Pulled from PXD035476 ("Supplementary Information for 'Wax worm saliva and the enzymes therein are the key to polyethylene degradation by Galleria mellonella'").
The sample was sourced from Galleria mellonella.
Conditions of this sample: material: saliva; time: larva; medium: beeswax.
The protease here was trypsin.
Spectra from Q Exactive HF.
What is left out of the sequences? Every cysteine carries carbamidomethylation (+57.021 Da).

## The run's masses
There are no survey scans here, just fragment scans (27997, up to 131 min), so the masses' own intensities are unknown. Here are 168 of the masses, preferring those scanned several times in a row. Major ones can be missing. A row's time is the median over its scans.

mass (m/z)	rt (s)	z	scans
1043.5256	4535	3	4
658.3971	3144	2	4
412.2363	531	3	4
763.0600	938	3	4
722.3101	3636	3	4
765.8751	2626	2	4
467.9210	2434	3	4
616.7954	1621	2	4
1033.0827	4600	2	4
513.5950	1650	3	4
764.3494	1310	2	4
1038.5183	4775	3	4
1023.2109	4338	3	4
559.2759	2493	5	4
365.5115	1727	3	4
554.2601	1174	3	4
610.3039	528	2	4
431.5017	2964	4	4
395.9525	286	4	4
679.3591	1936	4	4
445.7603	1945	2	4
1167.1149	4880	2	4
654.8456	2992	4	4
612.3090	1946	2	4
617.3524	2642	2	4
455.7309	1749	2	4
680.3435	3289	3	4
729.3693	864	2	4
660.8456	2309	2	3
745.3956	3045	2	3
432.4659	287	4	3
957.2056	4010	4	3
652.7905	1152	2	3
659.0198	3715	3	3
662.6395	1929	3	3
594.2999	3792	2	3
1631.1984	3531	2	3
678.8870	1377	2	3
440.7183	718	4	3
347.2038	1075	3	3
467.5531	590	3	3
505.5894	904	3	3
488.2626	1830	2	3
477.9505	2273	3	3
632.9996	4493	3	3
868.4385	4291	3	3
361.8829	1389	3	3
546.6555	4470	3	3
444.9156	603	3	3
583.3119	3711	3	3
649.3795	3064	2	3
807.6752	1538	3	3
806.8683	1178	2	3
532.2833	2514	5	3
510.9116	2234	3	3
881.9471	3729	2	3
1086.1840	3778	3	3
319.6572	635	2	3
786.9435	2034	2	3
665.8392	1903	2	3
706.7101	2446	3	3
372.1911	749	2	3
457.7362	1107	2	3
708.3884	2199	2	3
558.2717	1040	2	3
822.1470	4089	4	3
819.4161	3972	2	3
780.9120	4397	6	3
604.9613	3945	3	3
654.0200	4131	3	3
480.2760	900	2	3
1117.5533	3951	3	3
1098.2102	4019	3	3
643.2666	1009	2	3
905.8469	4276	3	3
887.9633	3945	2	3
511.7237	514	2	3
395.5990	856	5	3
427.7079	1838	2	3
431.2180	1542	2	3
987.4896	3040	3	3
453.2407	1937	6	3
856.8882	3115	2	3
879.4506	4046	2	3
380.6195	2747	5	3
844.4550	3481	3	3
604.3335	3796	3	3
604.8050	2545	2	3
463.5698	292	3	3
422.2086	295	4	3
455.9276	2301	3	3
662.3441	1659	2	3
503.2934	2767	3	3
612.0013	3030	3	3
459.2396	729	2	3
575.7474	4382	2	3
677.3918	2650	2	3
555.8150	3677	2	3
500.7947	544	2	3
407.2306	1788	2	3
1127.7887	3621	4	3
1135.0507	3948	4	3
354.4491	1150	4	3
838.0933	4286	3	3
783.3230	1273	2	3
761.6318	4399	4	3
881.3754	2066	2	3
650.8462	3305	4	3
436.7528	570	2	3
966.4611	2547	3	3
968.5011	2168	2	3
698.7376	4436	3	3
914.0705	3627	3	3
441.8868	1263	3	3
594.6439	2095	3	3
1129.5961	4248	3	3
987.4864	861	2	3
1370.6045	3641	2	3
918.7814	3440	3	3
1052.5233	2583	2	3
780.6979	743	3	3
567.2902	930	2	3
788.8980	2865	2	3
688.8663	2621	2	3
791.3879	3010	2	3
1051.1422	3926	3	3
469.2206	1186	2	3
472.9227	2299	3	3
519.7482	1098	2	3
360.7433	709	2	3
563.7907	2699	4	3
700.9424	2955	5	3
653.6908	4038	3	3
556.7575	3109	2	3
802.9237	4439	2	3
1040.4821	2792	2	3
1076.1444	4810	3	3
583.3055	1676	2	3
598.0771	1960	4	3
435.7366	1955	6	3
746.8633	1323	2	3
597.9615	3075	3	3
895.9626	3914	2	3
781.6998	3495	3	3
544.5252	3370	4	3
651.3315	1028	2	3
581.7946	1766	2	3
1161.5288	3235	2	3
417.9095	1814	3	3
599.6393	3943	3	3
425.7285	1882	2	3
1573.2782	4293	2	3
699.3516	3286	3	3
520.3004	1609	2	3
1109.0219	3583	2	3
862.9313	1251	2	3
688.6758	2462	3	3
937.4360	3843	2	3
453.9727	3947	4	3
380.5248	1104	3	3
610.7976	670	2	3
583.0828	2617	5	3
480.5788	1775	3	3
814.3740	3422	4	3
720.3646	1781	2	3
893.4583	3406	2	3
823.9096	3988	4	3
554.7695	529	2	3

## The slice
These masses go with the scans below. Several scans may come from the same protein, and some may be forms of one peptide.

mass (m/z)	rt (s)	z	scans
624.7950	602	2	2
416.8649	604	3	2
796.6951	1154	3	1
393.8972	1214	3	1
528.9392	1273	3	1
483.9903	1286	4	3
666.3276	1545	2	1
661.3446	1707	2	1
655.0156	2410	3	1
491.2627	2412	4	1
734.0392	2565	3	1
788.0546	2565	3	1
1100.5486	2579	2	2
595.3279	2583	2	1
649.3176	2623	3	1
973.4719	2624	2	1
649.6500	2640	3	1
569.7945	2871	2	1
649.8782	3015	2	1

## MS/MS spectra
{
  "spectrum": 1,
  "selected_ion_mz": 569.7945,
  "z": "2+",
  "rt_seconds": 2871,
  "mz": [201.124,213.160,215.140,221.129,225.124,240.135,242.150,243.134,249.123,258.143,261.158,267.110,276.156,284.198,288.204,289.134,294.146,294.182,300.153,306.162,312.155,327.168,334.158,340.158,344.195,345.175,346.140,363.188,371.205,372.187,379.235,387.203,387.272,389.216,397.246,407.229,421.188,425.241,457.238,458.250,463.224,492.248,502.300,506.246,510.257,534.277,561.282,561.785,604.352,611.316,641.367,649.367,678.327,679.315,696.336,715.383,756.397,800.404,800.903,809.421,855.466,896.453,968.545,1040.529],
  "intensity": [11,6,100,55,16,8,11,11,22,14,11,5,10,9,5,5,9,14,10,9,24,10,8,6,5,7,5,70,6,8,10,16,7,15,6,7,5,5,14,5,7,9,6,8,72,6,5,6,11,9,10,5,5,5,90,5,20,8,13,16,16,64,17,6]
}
Peptide: EISLWFSEK
Assignment confidence: 99%
Fragment annotation:
- 201.12: IS internal
- 215.14: a2
- 225.12: b2-18
- 243.13: b2
- 258.14: y2-18
- 276.16: y2
- 306.16: WF-28 internal
- 312.16: b3-18
- 334.16: WF internal
- 340.16: y5-17^2
- 345.18: y3-18
- 363.19: y3
- 387.20: SLW internal
- 421.19: WFS internal
- 425.24: b4-18
- 492.25: y4-18
- 510.26: y4
- 561.28: prec-17^2
- 561.79: prec-17^2 13C
- 611.32: b5-18
- 678.33: y5-18
- 679.32: y5-17
- 696.34: y5
- 809.42: y6
- 896.45: y7

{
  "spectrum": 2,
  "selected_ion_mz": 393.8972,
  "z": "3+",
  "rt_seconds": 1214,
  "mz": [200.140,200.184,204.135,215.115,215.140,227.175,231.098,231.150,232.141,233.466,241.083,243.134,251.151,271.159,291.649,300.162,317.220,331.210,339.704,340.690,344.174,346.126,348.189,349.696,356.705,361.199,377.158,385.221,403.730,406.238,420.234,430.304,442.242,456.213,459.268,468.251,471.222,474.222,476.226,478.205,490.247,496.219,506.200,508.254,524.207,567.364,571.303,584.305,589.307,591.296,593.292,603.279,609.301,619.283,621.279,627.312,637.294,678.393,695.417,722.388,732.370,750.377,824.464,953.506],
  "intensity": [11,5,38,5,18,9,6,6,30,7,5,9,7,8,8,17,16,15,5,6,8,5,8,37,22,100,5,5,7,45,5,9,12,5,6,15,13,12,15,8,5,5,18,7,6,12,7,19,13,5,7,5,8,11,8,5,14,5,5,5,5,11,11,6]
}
Peptide: LLEEQHLIGK
Assignment confidence: 99%
Fragment annotation:
- 204.14: y2
- 227.18: b2
- 317.22: y3
- 339.70: y6-17^2
- 403.73: y7-18^2
- 430.30: y4
- 468.25: y8-18^2
- 567.36: y5
- 678.39: y6-17
- 695.42: y6
- 722.39: a6
- 732.37: b6-18
- 750.38: b6
- 824.46: y7
- 953.51: y8

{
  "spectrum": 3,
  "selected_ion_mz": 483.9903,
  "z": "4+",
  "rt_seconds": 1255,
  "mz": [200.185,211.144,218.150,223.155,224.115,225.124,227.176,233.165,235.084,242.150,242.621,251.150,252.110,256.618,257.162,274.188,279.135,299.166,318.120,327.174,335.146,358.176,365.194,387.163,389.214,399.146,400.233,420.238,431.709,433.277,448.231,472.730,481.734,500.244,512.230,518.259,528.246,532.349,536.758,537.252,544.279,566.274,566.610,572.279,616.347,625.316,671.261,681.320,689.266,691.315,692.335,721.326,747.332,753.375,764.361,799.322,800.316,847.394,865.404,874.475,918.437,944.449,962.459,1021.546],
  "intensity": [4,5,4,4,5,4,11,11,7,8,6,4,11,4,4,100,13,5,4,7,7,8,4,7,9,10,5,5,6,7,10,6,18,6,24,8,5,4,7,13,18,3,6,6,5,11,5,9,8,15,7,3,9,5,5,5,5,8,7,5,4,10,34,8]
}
Peptide: none found

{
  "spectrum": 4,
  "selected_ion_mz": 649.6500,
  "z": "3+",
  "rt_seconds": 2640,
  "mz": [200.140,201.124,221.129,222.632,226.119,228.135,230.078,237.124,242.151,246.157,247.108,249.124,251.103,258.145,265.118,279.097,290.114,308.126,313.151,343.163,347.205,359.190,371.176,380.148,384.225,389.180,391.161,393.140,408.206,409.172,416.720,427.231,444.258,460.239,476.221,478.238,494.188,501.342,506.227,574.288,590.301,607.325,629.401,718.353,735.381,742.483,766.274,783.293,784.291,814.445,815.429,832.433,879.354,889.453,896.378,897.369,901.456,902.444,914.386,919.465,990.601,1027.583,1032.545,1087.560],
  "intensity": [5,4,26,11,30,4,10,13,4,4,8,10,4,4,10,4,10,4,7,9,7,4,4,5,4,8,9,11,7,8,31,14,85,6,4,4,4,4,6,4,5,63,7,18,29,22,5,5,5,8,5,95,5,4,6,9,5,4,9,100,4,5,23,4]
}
Peptide: GSYTYDNLISPQYPTAR as its M+1 isotope
Assignment confidence: 99%
Fragment annotation:
- 200.14: NL-28 internal
- 201.12: IS internal
- 222.63: y4^2
- 226.12: PQ internal
- 228.14: NL internal
- 230.08: DN internal
- 237.12: YT-28 internal
- 246.16: y2
- 247.11: YT-18 internal
- 251.10: SY internal
- 265.12: YT internal
- 279.10: YD internal
- 290.11: b3-18
- 308.13: b3
- 313.15: SPQ internal
- 343.16: DNL internal
- 347.21: y3
- 359.19: y6-18^2
- 380.15: TYD internal
- 389.18: PQY internal
- 391.16: b4-18
- 393.14: YDN internal
- 408.21: y7-17^2
- 409.17: b4
- 416.72: y7^2
- 427.23: y4-17
- 444.26: y4
- 460.24: y8^2
- 494.19: TYDN internal
- 506.23: YDNL internal
- 607.33: y5
- 718.35: y6-17
- 735.38: y6
- 783.29: b7-18
- 784.29: b7-18 13C
- 832.43: y7
- 896.38: b8-18
- 897.37: b8-17
- 902.44: y8-17
- 914.39: b8
- 919.47: y8
- 1032.55: y9

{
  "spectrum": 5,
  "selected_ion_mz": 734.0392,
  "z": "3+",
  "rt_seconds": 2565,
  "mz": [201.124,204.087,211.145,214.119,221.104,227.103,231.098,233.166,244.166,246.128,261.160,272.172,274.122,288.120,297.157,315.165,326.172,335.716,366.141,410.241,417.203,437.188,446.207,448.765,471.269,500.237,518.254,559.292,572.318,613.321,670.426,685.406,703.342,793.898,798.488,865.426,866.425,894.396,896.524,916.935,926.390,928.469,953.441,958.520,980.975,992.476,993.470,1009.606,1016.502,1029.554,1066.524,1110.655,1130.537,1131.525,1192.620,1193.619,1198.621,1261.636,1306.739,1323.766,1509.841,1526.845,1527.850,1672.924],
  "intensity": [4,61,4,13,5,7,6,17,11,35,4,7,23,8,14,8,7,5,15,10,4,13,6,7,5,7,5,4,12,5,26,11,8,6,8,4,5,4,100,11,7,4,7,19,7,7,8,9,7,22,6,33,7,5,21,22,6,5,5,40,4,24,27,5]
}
Peptide: NVTIPEPTAILR, glycosylated (about 876 Da of glycan, composition uncertain)
Assignment confidence: 90%
Fragment annotation:
- 201.12: VT internal
- 204.09: oxonium HexNAc
- 211.15: IP internal
- 214.12: b2
- 227.10: PE internal
- 297.16: b3-18
- 315.17: b3
- 335.72: y6^2
- 366.14: oxonium HexHexNAc
- 410.24: b4-18
- 448.77: y8^2
- 670.43: y6
- 896.52: y8
- 1009.61: y9
- 1110.66: y10
- 1323.77: Y0
- 1526.85: Y1
- 1527.85: Y1 13C

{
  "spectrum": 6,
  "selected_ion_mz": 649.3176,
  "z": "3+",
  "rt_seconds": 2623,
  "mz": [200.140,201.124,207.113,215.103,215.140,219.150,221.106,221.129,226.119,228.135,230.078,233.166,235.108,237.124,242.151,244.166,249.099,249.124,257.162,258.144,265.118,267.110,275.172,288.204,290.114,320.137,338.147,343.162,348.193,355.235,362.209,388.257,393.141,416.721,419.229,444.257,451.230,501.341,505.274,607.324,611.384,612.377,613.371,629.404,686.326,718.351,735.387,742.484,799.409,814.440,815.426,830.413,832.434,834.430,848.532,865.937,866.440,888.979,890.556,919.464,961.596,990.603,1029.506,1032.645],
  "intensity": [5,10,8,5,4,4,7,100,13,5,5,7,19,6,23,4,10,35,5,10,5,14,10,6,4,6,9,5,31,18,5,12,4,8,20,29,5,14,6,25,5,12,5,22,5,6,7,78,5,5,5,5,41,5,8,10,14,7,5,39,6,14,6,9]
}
Peptide: GSYTYDNLISPQYPTAR
Assignment confidence: 90%
Fragment annotation:
- 290.11: b3-18
- 416.72: y7^2
- 444.26: y4
- 451.23: y8-18^2
- 607.32: y5
- 718.35: y6-17
- 735.39: y6
- 832.43: y7
- 919.46: y8

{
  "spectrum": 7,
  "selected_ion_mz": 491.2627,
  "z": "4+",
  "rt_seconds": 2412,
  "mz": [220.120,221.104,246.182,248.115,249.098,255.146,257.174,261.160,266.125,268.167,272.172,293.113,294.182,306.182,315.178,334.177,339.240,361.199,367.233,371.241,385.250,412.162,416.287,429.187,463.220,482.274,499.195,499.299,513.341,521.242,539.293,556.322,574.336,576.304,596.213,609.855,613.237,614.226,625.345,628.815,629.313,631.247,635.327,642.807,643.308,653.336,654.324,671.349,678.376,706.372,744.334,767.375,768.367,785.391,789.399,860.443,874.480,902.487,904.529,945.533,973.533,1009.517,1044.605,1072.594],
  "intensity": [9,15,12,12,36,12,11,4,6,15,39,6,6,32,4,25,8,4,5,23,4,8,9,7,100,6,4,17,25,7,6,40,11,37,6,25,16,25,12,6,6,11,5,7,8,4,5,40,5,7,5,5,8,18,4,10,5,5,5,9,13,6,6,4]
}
Peptide: QHYSDLASRPFFPGLVK
Assignment confidence: 99%
Fragment annotation:
- 246.18: y2
- 248.12: b2-18
- 249.10: b2-17
- 257.17: y5^2
- 266.13: b2
- 268.17: PGL internal
- 315.18: ASR internal
- 367.23: PGLV internal
- 412.16: b3-17
- 416.29: y4
- 429.19: b3
- 499.20: b4-17
- 513.34: y5
- 521.24: b9-17^2
- 574.34: y10^2
- 609.86: y11^2
- 613.24: b5-18
- 614.23: b5-17
- 631.25: b5
- 642.81: b11-18^2
- 643.31: b11-17^2
- 744.33: b6
- 904.53: y8

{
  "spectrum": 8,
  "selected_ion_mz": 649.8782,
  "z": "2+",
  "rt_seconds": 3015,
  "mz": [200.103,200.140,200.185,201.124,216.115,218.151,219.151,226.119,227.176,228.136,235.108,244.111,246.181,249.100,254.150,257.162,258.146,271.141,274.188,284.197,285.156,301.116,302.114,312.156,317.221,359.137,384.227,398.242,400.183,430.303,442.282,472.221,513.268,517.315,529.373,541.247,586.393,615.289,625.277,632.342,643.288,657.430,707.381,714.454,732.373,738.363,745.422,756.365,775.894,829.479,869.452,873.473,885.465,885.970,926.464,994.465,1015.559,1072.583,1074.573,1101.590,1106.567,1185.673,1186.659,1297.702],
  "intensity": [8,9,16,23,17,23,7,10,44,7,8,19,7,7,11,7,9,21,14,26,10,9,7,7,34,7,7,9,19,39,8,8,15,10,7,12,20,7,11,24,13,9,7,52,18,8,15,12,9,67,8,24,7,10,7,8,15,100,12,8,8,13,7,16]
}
Peptide: ILGWDGAGVIVAK
Assignment confidence: 99%
Fragment annotation:
- 200.14: y2-18
- 201.12: y2-17
- 218.15: y2
- 227.18: b2
- 228.14: AGV internal
- 284.20: b3
- 285.16: GAGV internal
- 301.12: DGAG internal
- 302.11: WD internal
- 317.22: y3
- 359.14: GWD internal
- 430.30: y4
- 472.22: LGWD internal
- 529.37: y5
- 586.39: y6
- 657.43: y7
- 714.45: y8
- 829.48: y9
- 869.45: b9
- 1015.56: y10
- 1072.58: y11
- 1185.67: y12

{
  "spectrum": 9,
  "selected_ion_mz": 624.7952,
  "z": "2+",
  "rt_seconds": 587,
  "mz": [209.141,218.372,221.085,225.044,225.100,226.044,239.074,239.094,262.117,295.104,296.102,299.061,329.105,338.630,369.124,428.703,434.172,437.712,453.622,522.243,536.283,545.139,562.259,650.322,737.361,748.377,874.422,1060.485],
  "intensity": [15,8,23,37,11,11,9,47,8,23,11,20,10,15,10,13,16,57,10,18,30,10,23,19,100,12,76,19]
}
Peptide: STWHSNPYTR
Assignment confidence: 99%
Fragment annotation:
- 225.10: HS internal
- 428.70: y7-18^2
- 437.71: y7^2
- 522.24: y8-17^2
- 536.28: y4
- 650.32: y5
- 737.36: y6
- 874.42: y7
- 1060.49: y8

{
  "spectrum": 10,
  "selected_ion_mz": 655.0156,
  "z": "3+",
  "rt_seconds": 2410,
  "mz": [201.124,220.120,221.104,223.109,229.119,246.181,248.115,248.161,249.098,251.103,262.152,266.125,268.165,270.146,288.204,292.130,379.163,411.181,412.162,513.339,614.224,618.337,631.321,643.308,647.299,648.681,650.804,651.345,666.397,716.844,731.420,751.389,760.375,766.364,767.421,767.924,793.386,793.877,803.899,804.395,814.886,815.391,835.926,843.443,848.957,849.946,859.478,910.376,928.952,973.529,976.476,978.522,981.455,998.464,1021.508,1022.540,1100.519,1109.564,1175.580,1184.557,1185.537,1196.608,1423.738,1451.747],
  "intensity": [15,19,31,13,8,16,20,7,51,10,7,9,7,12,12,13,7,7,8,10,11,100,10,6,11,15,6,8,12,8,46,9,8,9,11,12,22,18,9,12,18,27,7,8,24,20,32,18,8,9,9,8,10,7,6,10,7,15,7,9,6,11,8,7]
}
Peptide: QHYSDLASRPFFPGLVK as its M+1 isotope
Assignment confidence: 90%
Fragment annotation:
- 246.18: y2
- 248.12: b2-18
- 249.10: b2-17
- 266.13: b2
- 268.17: PGL internal
- 411.18: b3-18
- 412.16: b3-17
- 513.34: y5
- 614.22: b5-17
- 643.31: b11-17^2
- 648.68: prec-18^3
- 666.40: y12^2
- 716.84: b12-17^2
- 767.42: y14^2
- 767.92: y14^2 13C
- 793.39: b14-18^2
- 793.88: b14-17^2
- 848.96: y15^2

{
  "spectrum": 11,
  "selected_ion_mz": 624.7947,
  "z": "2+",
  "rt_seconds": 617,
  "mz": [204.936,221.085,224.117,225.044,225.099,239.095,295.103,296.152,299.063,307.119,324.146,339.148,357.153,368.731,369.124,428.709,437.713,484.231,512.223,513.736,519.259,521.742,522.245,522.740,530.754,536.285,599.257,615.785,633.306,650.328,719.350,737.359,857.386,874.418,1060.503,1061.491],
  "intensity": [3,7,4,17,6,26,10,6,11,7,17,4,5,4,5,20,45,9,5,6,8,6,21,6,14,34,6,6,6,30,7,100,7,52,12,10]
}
The same precursor as scan 9. The peaks in common include that scan's y4, y5, y6, y7, y7^2 and y8.
Peptide: STWHSNPYTR
Assignment confidence: 99%
Fragment annotation:
- 225.10: HS internal
- 296.15: WH-28 internal
- 324.15: WH internal
- 357.15: b6^2
- 428.71: y7-18^2
- 437.71: y7^2
- 484.23: a4
- 512.22: b4
- 519.26: y4-17
- 522.25: y8-17^2
- 530.75: y8^2
- 536.29: y4
- 599.26: b5
- 615.79: prec-18^2
- 633.31: y5-17
- 650.33: y5
- 719.35: y6-18
- 737.36: y6
- 857.39: y7-17
- 874.42: y7
- 1060.50: y8

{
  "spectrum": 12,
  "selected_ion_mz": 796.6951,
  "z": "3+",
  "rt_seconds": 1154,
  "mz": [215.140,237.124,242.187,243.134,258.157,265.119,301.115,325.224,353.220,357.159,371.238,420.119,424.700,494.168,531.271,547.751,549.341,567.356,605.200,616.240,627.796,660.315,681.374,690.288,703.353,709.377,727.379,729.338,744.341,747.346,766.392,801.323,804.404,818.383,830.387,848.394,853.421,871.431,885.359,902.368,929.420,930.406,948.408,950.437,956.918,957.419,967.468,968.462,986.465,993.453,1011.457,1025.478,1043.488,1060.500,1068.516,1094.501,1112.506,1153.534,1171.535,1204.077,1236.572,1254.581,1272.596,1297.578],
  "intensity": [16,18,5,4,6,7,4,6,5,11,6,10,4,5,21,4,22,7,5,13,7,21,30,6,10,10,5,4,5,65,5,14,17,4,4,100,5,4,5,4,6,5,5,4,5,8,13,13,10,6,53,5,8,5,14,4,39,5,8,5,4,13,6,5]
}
Peptide: unassigned

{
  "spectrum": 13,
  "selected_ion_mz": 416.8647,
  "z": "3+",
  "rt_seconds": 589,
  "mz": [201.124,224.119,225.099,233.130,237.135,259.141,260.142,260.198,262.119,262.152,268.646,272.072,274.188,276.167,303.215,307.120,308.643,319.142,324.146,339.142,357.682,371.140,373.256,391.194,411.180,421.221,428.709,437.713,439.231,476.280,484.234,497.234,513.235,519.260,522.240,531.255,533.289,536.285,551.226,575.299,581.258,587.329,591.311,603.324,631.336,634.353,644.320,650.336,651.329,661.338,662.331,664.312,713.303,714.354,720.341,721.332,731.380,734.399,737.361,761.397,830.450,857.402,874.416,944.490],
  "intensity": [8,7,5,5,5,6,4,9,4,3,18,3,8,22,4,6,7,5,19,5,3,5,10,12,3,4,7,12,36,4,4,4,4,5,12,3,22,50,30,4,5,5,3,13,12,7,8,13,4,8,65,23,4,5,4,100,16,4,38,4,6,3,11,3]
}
The same neutral mass as scan 11, in a different charge state and at about the same time. Recurring here: scan 11's y4, y6, y7 and y7^2.
Peptide: STWHSNPYTR
Assignment confidence: 99%
Fragment annotation:
- 259.14: y2-17
- 268.65: y4^2
- 276.17: y2
- 339.14: HSN internal
- 411.18: WHS internal
- 421.22: y3-18
- 428.71: y7-18^2
- 437.71: y7^2
- 439.23: y3
- 519.26: y4-17
- 522.24: y8-17^2
- 536.29: y4
- 713.30: b6
- 737.36: y6
- 874.42: y7

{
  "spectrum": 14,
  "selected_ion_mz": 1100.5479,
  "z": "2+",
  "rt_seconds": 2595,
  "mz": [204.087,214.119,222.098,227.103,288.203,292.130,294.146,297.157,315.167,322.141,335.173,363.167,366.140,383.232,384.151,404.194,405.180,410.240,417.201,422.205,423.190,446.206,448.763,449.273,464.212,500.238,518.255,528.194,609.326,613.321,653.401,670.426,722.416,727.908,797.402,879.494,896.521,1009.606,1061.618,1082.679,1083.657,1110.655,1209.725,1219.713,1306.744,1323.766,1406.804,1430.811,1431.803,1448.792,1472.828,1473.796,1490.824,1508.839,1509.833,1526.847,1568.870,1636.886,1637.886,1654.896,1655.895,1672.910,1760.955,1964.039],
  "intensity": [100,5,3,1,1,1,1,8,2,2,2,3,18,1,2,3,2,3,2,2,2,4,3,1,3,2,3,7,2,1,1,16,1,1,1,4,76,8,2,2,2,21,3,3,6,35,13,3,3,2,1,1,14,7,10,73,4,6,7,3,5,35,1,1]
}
Peptide: N[+876.3223]VTIPEPTAILR
Assignment confidence: 90%
Fragment annotation:
- 204.09: oxonium HexNAc
- 214.12: b2
- 227.10: PE internal
- 288.20: y2
- 297.16: b3-18
- 315.17: b3
- 366.14: oxonium HexHexNAc
- 383.23: PTAI internal
- 410.24: b4-18
- 448.76: y8^2
- 528.19: oxonium Hex2HexNAc
- 609.33: PEPTAI internal
- 653.40: y6-17
- 670.43: y6
- 879.49: y8-17
- 896.52: y8
- 1009.61: y9
- 1110.66: y10
- 1209.73: y11
- 1323.77: Y0
- 1526.85: Y1
- 1672.91: Y1+Fuc

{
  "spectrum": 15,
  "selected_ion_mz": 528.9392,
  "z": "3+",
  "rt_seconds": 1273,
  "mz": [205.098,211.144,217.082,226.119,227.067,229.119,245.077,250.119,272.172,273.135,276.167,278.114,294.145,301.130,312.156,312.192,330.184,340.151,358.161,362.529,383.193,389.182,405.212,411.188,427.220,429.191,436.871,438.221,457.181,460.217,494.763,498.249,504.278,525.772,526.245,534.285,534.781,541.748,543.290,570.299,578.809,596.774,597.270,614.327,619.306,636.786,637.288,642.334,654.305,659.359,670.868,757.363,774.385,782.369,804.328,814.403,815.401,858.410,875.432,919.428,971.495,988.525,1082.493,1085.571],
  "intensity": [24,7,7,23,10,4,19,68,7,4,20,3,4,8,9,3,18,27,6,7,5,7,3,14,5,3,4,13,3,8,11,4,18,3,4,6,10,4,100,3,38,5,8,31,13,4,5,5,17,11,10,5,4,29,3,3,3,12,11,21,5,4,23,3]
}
Peptide: EDLAAPLTDSSGRPR
Assignment confidence: 99%
Fragment annotation:
- 211.14: PL internal
- 217.08: a2
- 227.07: b2-18
- 229.12: DL internal
- 245.08: b2
- 272.17: y2
- 312.19: PLT internal
- 330.18: y6^2
- 340.15: b3-18
- 358.16: b3
- 411.19: b4-18
- 427.22: PLTD internal
- 438.22: y8^2
- 494.76: y9^2
- 534.29: y10-18^2
- 534.78: y10-17^2
- 543.29: y10^2
- 570.30: y11-17^2
- 578.81: y11^2
- 614.33: y12^2
- 642.33: y6-17
- 659.36: y6
- 670.87: y13^2
- 757.36: y7-17
- 774.39: y7
- 858.41: y8-17
- 875.43: y8
- 971.50: y9-17
- 988.53: y9
- 1082.49: b11-18
- 1085.57: y10

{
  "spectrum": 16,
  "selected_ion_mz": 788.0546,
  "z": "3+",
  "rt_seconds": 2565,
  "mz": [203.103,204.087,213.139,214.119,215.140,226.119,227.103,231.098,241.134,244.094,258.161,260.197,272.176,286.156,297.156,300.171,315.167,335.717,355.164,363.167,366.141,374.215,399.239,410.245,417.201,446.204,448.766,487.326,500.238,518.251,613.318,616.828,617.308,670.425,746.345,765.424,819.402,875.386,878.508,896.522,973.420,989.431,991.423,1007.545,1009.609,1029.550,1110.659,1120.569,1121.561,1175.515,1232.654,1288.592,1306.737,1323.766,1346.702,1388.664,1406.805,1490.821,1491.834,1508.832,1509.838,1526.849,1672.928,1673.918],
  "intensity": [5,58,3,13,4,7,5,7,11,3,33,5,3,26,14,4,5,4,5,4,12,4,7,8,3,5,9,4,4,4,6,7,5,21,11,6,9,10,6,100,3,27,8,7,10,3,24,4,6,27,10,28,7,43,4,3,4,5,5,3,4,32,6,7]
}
Peptide: NVTIPEPTAILR plus an N-glycan near 1038 Da; its composition is open
Assignment confidence: 90%
Fragment annotation:
- 204.09: oxonium HexNAc
- 214.12: b2
- 215.14: TI internal
- 227.10: PE internal
- 297.16: b3-18
- 315.17: b3
- 335.72: y6^2
- 366.14: oxonium HexHexNAc
- 410.25: b4-18
- 448.77: y8^2
- 670.43: y6
- 878.51: y8-18
- 896.52: y8
- 1009.61: y9
- 1110.66: y10
- 1323.77: Y0
- 1526.85: Y1

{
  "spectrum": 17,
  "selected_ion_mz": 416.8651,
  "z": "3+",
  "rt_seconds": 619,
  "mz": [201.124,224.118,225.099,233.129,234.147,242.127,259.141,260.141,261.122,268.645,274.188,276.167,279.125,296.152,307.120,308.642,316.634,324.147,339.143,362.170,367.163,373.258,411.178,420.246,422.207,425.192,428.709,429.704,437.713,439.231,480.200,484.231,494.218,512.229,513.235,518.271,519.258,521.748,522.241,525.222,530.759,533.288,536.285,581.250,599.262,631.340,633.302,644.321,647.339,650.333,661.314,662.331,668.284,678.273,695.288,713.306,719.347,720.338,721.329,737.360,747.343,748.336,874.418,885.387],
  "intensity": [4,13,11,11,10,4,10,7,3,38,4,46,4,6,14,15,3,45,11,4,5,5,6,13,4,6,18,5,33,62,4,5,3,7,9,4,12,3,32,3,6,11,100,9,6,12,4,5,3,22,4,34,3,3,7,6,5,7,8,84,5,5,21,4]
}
The same precursor as scan 13. Shared peaks include scan 13's b6, y2, y3, y4, y4^2, y6, y7 and y7^2.
Peptide: STWHSNPYTR
Assignment confidence: 99%
Fragment annotation:
- 225.10: HS internal
- 233.13: PY-28 internal
- 259.14: y2-17
- 261.12: PY internal
- 268.65: y4^2
- 276.17: y2
- 296.15: WH-28 internal
- 324.15: WH internal
- 339.14: HSN internal
- 362.17: PYT internal
- 411.18: WHS internal
- 422.21: y3-17
- 425.19: TWH internal
- 428.71: y7-18^2
- 437.71: y7^2
- 439.23: y3
- 484.23: a4
- 494.22: b4-18
- 512.23: b4
- 518.27: y4-18
- 519.26: y4-17
- 521.75: y8-18^2
- 522.24: y8-17^2
- 525.22: WHSN internal
- 530.76: y8^2
- 536.29: y4
- 581.25: b5-18
- 599.26: b5
- 633.30: y5-17
- 650.33: y5
- 695.29: b6-18
- 713.31: b6
- 719.35: y6-18
- 720.34: y6-17
- 737.36: y6
- 874.42: y7

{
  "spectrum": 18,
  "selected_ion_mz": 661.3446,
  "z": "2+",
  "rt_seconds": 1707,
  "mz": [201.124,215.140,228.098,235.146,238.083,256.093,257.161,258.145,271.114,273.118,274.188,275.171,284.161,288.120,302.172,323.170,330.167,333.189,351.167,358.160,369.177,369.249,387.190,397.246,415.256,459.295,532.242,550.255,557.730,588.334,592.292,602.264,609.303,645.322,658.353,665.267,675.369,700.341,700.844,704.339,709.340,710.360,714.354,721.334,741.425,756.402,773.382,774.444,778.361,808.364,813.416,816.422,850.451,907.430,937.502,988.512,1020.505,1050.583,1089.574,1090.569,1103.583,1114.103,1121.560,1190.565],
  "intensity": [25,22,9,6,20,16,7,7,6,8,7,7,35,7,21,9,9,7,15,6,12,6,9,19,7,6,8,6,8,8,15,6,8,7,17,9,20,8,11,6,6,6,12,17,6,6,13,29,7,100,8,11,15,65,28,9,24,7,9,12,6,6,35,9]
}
Peptide: SITLVSEQMGTR
Assignment confidence: 99%
Fragment annotation:
- 201.12: b2
- 215.14: IT internal
- 284.16: b3-18
- 302.17: b3
- 333.19: y3
- 397.25: b4-18
- 415.26: b4
- 592.29: y5
- 721.33: y6
- 808.36: y7
- 907.43: y8
- 1121.56: y10

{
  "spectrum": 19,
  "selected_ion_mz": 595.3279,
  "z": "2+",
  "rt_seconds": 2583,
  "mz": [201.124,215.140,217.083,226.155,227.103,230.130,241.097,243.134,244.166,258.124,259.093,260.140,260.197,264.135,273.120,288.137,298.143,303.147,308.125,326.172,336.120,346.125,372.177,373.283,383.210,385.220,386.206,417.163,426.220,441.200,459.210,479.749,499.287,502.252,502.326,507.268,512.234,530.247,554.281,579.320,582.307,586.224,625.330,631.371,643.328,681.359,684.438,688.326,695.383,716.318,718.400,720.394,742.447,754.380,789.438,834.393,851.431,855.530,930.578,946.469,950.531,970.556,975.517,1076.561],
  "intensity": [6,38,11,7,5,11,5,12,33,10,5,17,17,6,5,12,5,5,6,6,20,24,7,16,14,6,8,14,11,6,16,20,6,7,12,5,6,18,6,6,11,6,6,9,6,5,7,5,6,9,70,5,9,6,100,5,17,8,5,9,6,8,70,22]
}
Peptide: LTWASEELLK
Assignment confidence: 99%
Fragment annotation:
- 215.14: b2
- 217.08: SE internal
- 230.13: WA-28 internal
- 243.13: EL internal
- 258.12: WA internal
- 259.09: EE internal
- 260.14: TW-28 internal
- 260.20: y2
- 288.14: TW internal
- 346.13: SEE internal
- 372.18: EEL internal
- 373.28: y3
- 383.21: b3-18
- 417.16: ASEE internal
- 459.21: SEEL internal
- 479.75: y8-17^2
- 502.33: y4
- 631.37: y5
- 688.33: b6
- 718.40: y6
- 789.44: y7
- 975.52: y8
- 1076.56: y9

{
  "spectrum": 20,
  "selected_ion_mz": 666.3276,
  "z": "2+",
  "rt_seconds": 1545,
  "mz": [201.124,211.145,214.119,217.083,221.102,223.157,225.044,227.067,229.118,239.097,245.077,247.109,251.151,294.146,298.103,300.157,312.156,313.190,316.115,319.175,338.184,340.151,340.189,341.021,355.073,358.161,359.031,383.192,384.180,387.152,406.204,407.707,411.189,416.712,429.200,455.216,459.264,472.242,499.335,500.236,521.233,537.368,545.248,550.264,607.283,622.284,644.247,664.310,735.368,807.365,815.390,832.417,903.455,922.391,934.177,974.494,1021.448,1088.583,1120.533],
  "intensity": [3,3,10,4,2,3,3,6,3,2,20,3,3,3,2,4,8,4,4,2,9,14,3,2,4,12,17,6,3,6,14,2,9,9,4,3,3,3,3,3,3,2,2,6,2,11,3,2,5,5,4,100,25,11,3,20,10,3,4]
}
Relative to scan 15, the neutral mass is about 253.16 Da lighter. Recurring here: scan 15's b2 and b3. Shifted by that mass: scan 15's y6 to 406.20 (y4 here), y7 to 521.23 (y5 here), y8 to 622.28 (y6 here), y9 to 735.37 (y7 here), y10 to 832.42 (y8 here).
Peptide: EDLAAPLTDSSGR
Assignment confidence: 99%
Fragment annotation:
- 201.12: DL-28 internal
- 211.15: PL internal
- 217.08: a2
- 227.07: b2-18
- 229.12: DL internal
- 245.08: b2
- 300.16: DLA internal
- 319.18: y3
- 340.15: b3-18
- 358.16: b3
- 406.20: y4
- 407.71: y8-18^2
- 411.19: b4-18
- 416.71: y8^2
- 429.20: b4
- 472.24: a5
- 500.24: b5
- 521.23: y5
- 622.28: y6
- 735.37: y7
- 815.39: y8-17
- 832.42: y8
- 903.46: y9
- 974.49: y10

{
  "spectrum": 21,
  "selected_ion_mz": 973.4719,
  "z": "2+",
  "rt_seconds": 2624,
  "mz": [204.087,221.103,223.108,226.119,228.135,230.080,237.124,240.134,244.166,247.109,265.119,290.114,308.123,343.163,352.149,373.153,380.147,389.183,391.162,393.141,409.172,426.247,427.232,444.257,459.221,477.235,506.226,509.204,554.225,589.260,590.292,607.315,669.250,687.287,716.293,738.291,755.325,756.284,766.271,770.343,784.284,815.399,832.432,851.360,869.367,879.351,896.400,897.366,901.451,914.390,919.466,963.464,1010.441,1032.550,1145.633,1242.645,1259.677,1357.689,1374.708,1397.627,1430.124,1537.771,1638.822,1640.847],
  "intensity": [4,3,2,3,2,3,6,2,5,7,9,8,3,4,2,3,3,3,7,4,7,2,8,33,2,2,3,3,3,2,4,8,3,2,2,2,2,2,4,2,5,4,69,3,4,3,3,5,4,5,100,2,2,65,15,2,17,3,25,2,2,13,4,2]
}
Same neutral mass as scan 6, in a different charge state and at about the same time. Shared peaks include that scan's y4, y5, y7 and y8.
Peptide: GSYTYDNLISPQYPTAR
Assignment confidence: 99%
Fragment annotation:
- 226.12: PQ internal
- 228.14: NL internal
- 230.08: DN internal
- 237.12: YT-28 internal
- 247.11: YT-18 internal
- 265.12: YT internal
- 290.11: b3-18
- 308.12: b3
- 343.16: DNL internal
- 352.15: SYT internal
- 380.15: TYD internal
- 389.18: PQY internal
- 391.16: b4-18
- 393.14: YDN internal
- 409.17: b4
- 426.25: y4-18
- 427.23: y4-17
- 444.26: y4
- 506.23: YDNL internal
- 554.23: b5-18
- 590.29: y5-17
- 607.32: y5
- 669.25: b6-18
- 784.28: b7-17
- 815.40: y7-17
- 832.43: y7
- 897.37: b8-17
- 901.45: y15^2
- 914.39: b8
- 919.47: y8
- 1010.44: b9-17
- 1032.55: y9
- 1145.63: y10
- 1242.65: y11-17
- 1259.68: y11
- 1357.69: y12-17
- 1374.71: y12
- 1537.77: y13
- 1638.82: y14

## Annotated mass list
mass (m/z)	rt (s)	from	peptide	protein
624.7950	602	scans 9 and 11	STWHSNPYTR	Spermine oxidase-like isoform X1 (A0ABM3MB18)
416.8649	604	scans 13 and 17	STWHSNPYTR	Spermine oxidase-like isoform X1 (A0ABM3MB18)
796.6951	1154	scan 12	not assigned	-
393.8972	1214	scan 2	LLEEQHLIGK	Zinc-type alcohol dehydrogenase-like protein SERP1785 isoform X1 (A0A6J1WIS8)
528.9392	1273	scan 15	EDLAAPLTDSSGRPR	Spermine oxidase-like isoform X1 (A0ABM3MB18)
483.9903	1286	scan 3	not assigned	-
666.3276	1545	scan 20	EDLAAPLTDSSGR	Spermine oxidase-like isoform X1 (A0ABM3MB18)
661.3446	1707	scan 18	SITLVSEQMGTR	Zinc-type alcohol dehydrogenase-like protein SERP1785 isoform X1 (A0A6J1WIS8)
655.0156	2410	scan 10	QHYSDLASRPFFPGLVK as its M+1 isotope	NDPK
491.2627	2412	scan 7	QHYSDLASRPFFPGLVK	NDPK
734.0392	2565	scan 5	NVTIPEPTAILR, glycosylated (about 876 Da of glycan, composition uncertain)	Spermine oxidase-like isoform X1 (A0ABM3MB18)
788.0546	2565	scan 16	NVTIPEPTAILR plus an N-glycan near 1038 Da; its composition is open	Spermine oxidase-like isoform X1 (A0ABM3MB18)
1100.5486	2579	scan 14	N[+876.3223]VTIPEPTAILR	Spermine oxidase-like isoform X1 (A0ABM3MB18)
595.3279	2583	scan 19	LTWASEELLK	NDPK
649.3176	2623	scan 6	GSYTYDNLISPQYPTAR	Spermine oxidase-like isoform X1 (A0ABM3MB18)
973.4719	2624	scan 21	GSYTYDNLISPQYPTAR	Spermine oxidase-like isoform X1 (A0ABM3MB18)
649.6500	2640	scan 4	GSYTYDNLISPQYPTAR as its M+1 isotope	Spermine oxidase-like isoform X1 (A0ABM3MB18)
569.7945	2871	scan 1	EISLWFSEK	NDPK
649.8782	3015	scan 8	ILGWDGAGVIVAK	Zinc-type alcohol dehydrogenase-like protein SERP1785 isoform X1 (A0A6J1WIS8)

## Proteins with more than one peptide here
- Scans 1, 7, 10 and 19: 3 peptides of Nucleoside diphosphate kinase (NDPK, A0A3G1T1K4). These scans cover residues 64-90 and 153-161 of its 176 residues.
- Scans 2, 8 and 18: 3 peptides of Zinc-type alcohol dehydrogenase-like protein SERP1785 isoform X1 (LOC113511096, A0A6J1WIS8). These scans cover residues 95-107, 294-305 and 354-363 of its 369 residues.
- Scans 4, 5, 6, 9, 11, 13, 14, 15, 16, 17, 20 and 21: 5 peptides of Spermine oxidase-like isoform X1 (LOC113510349, A0ABM3MB18). These scans cover residues 415-468 of its 504 residues.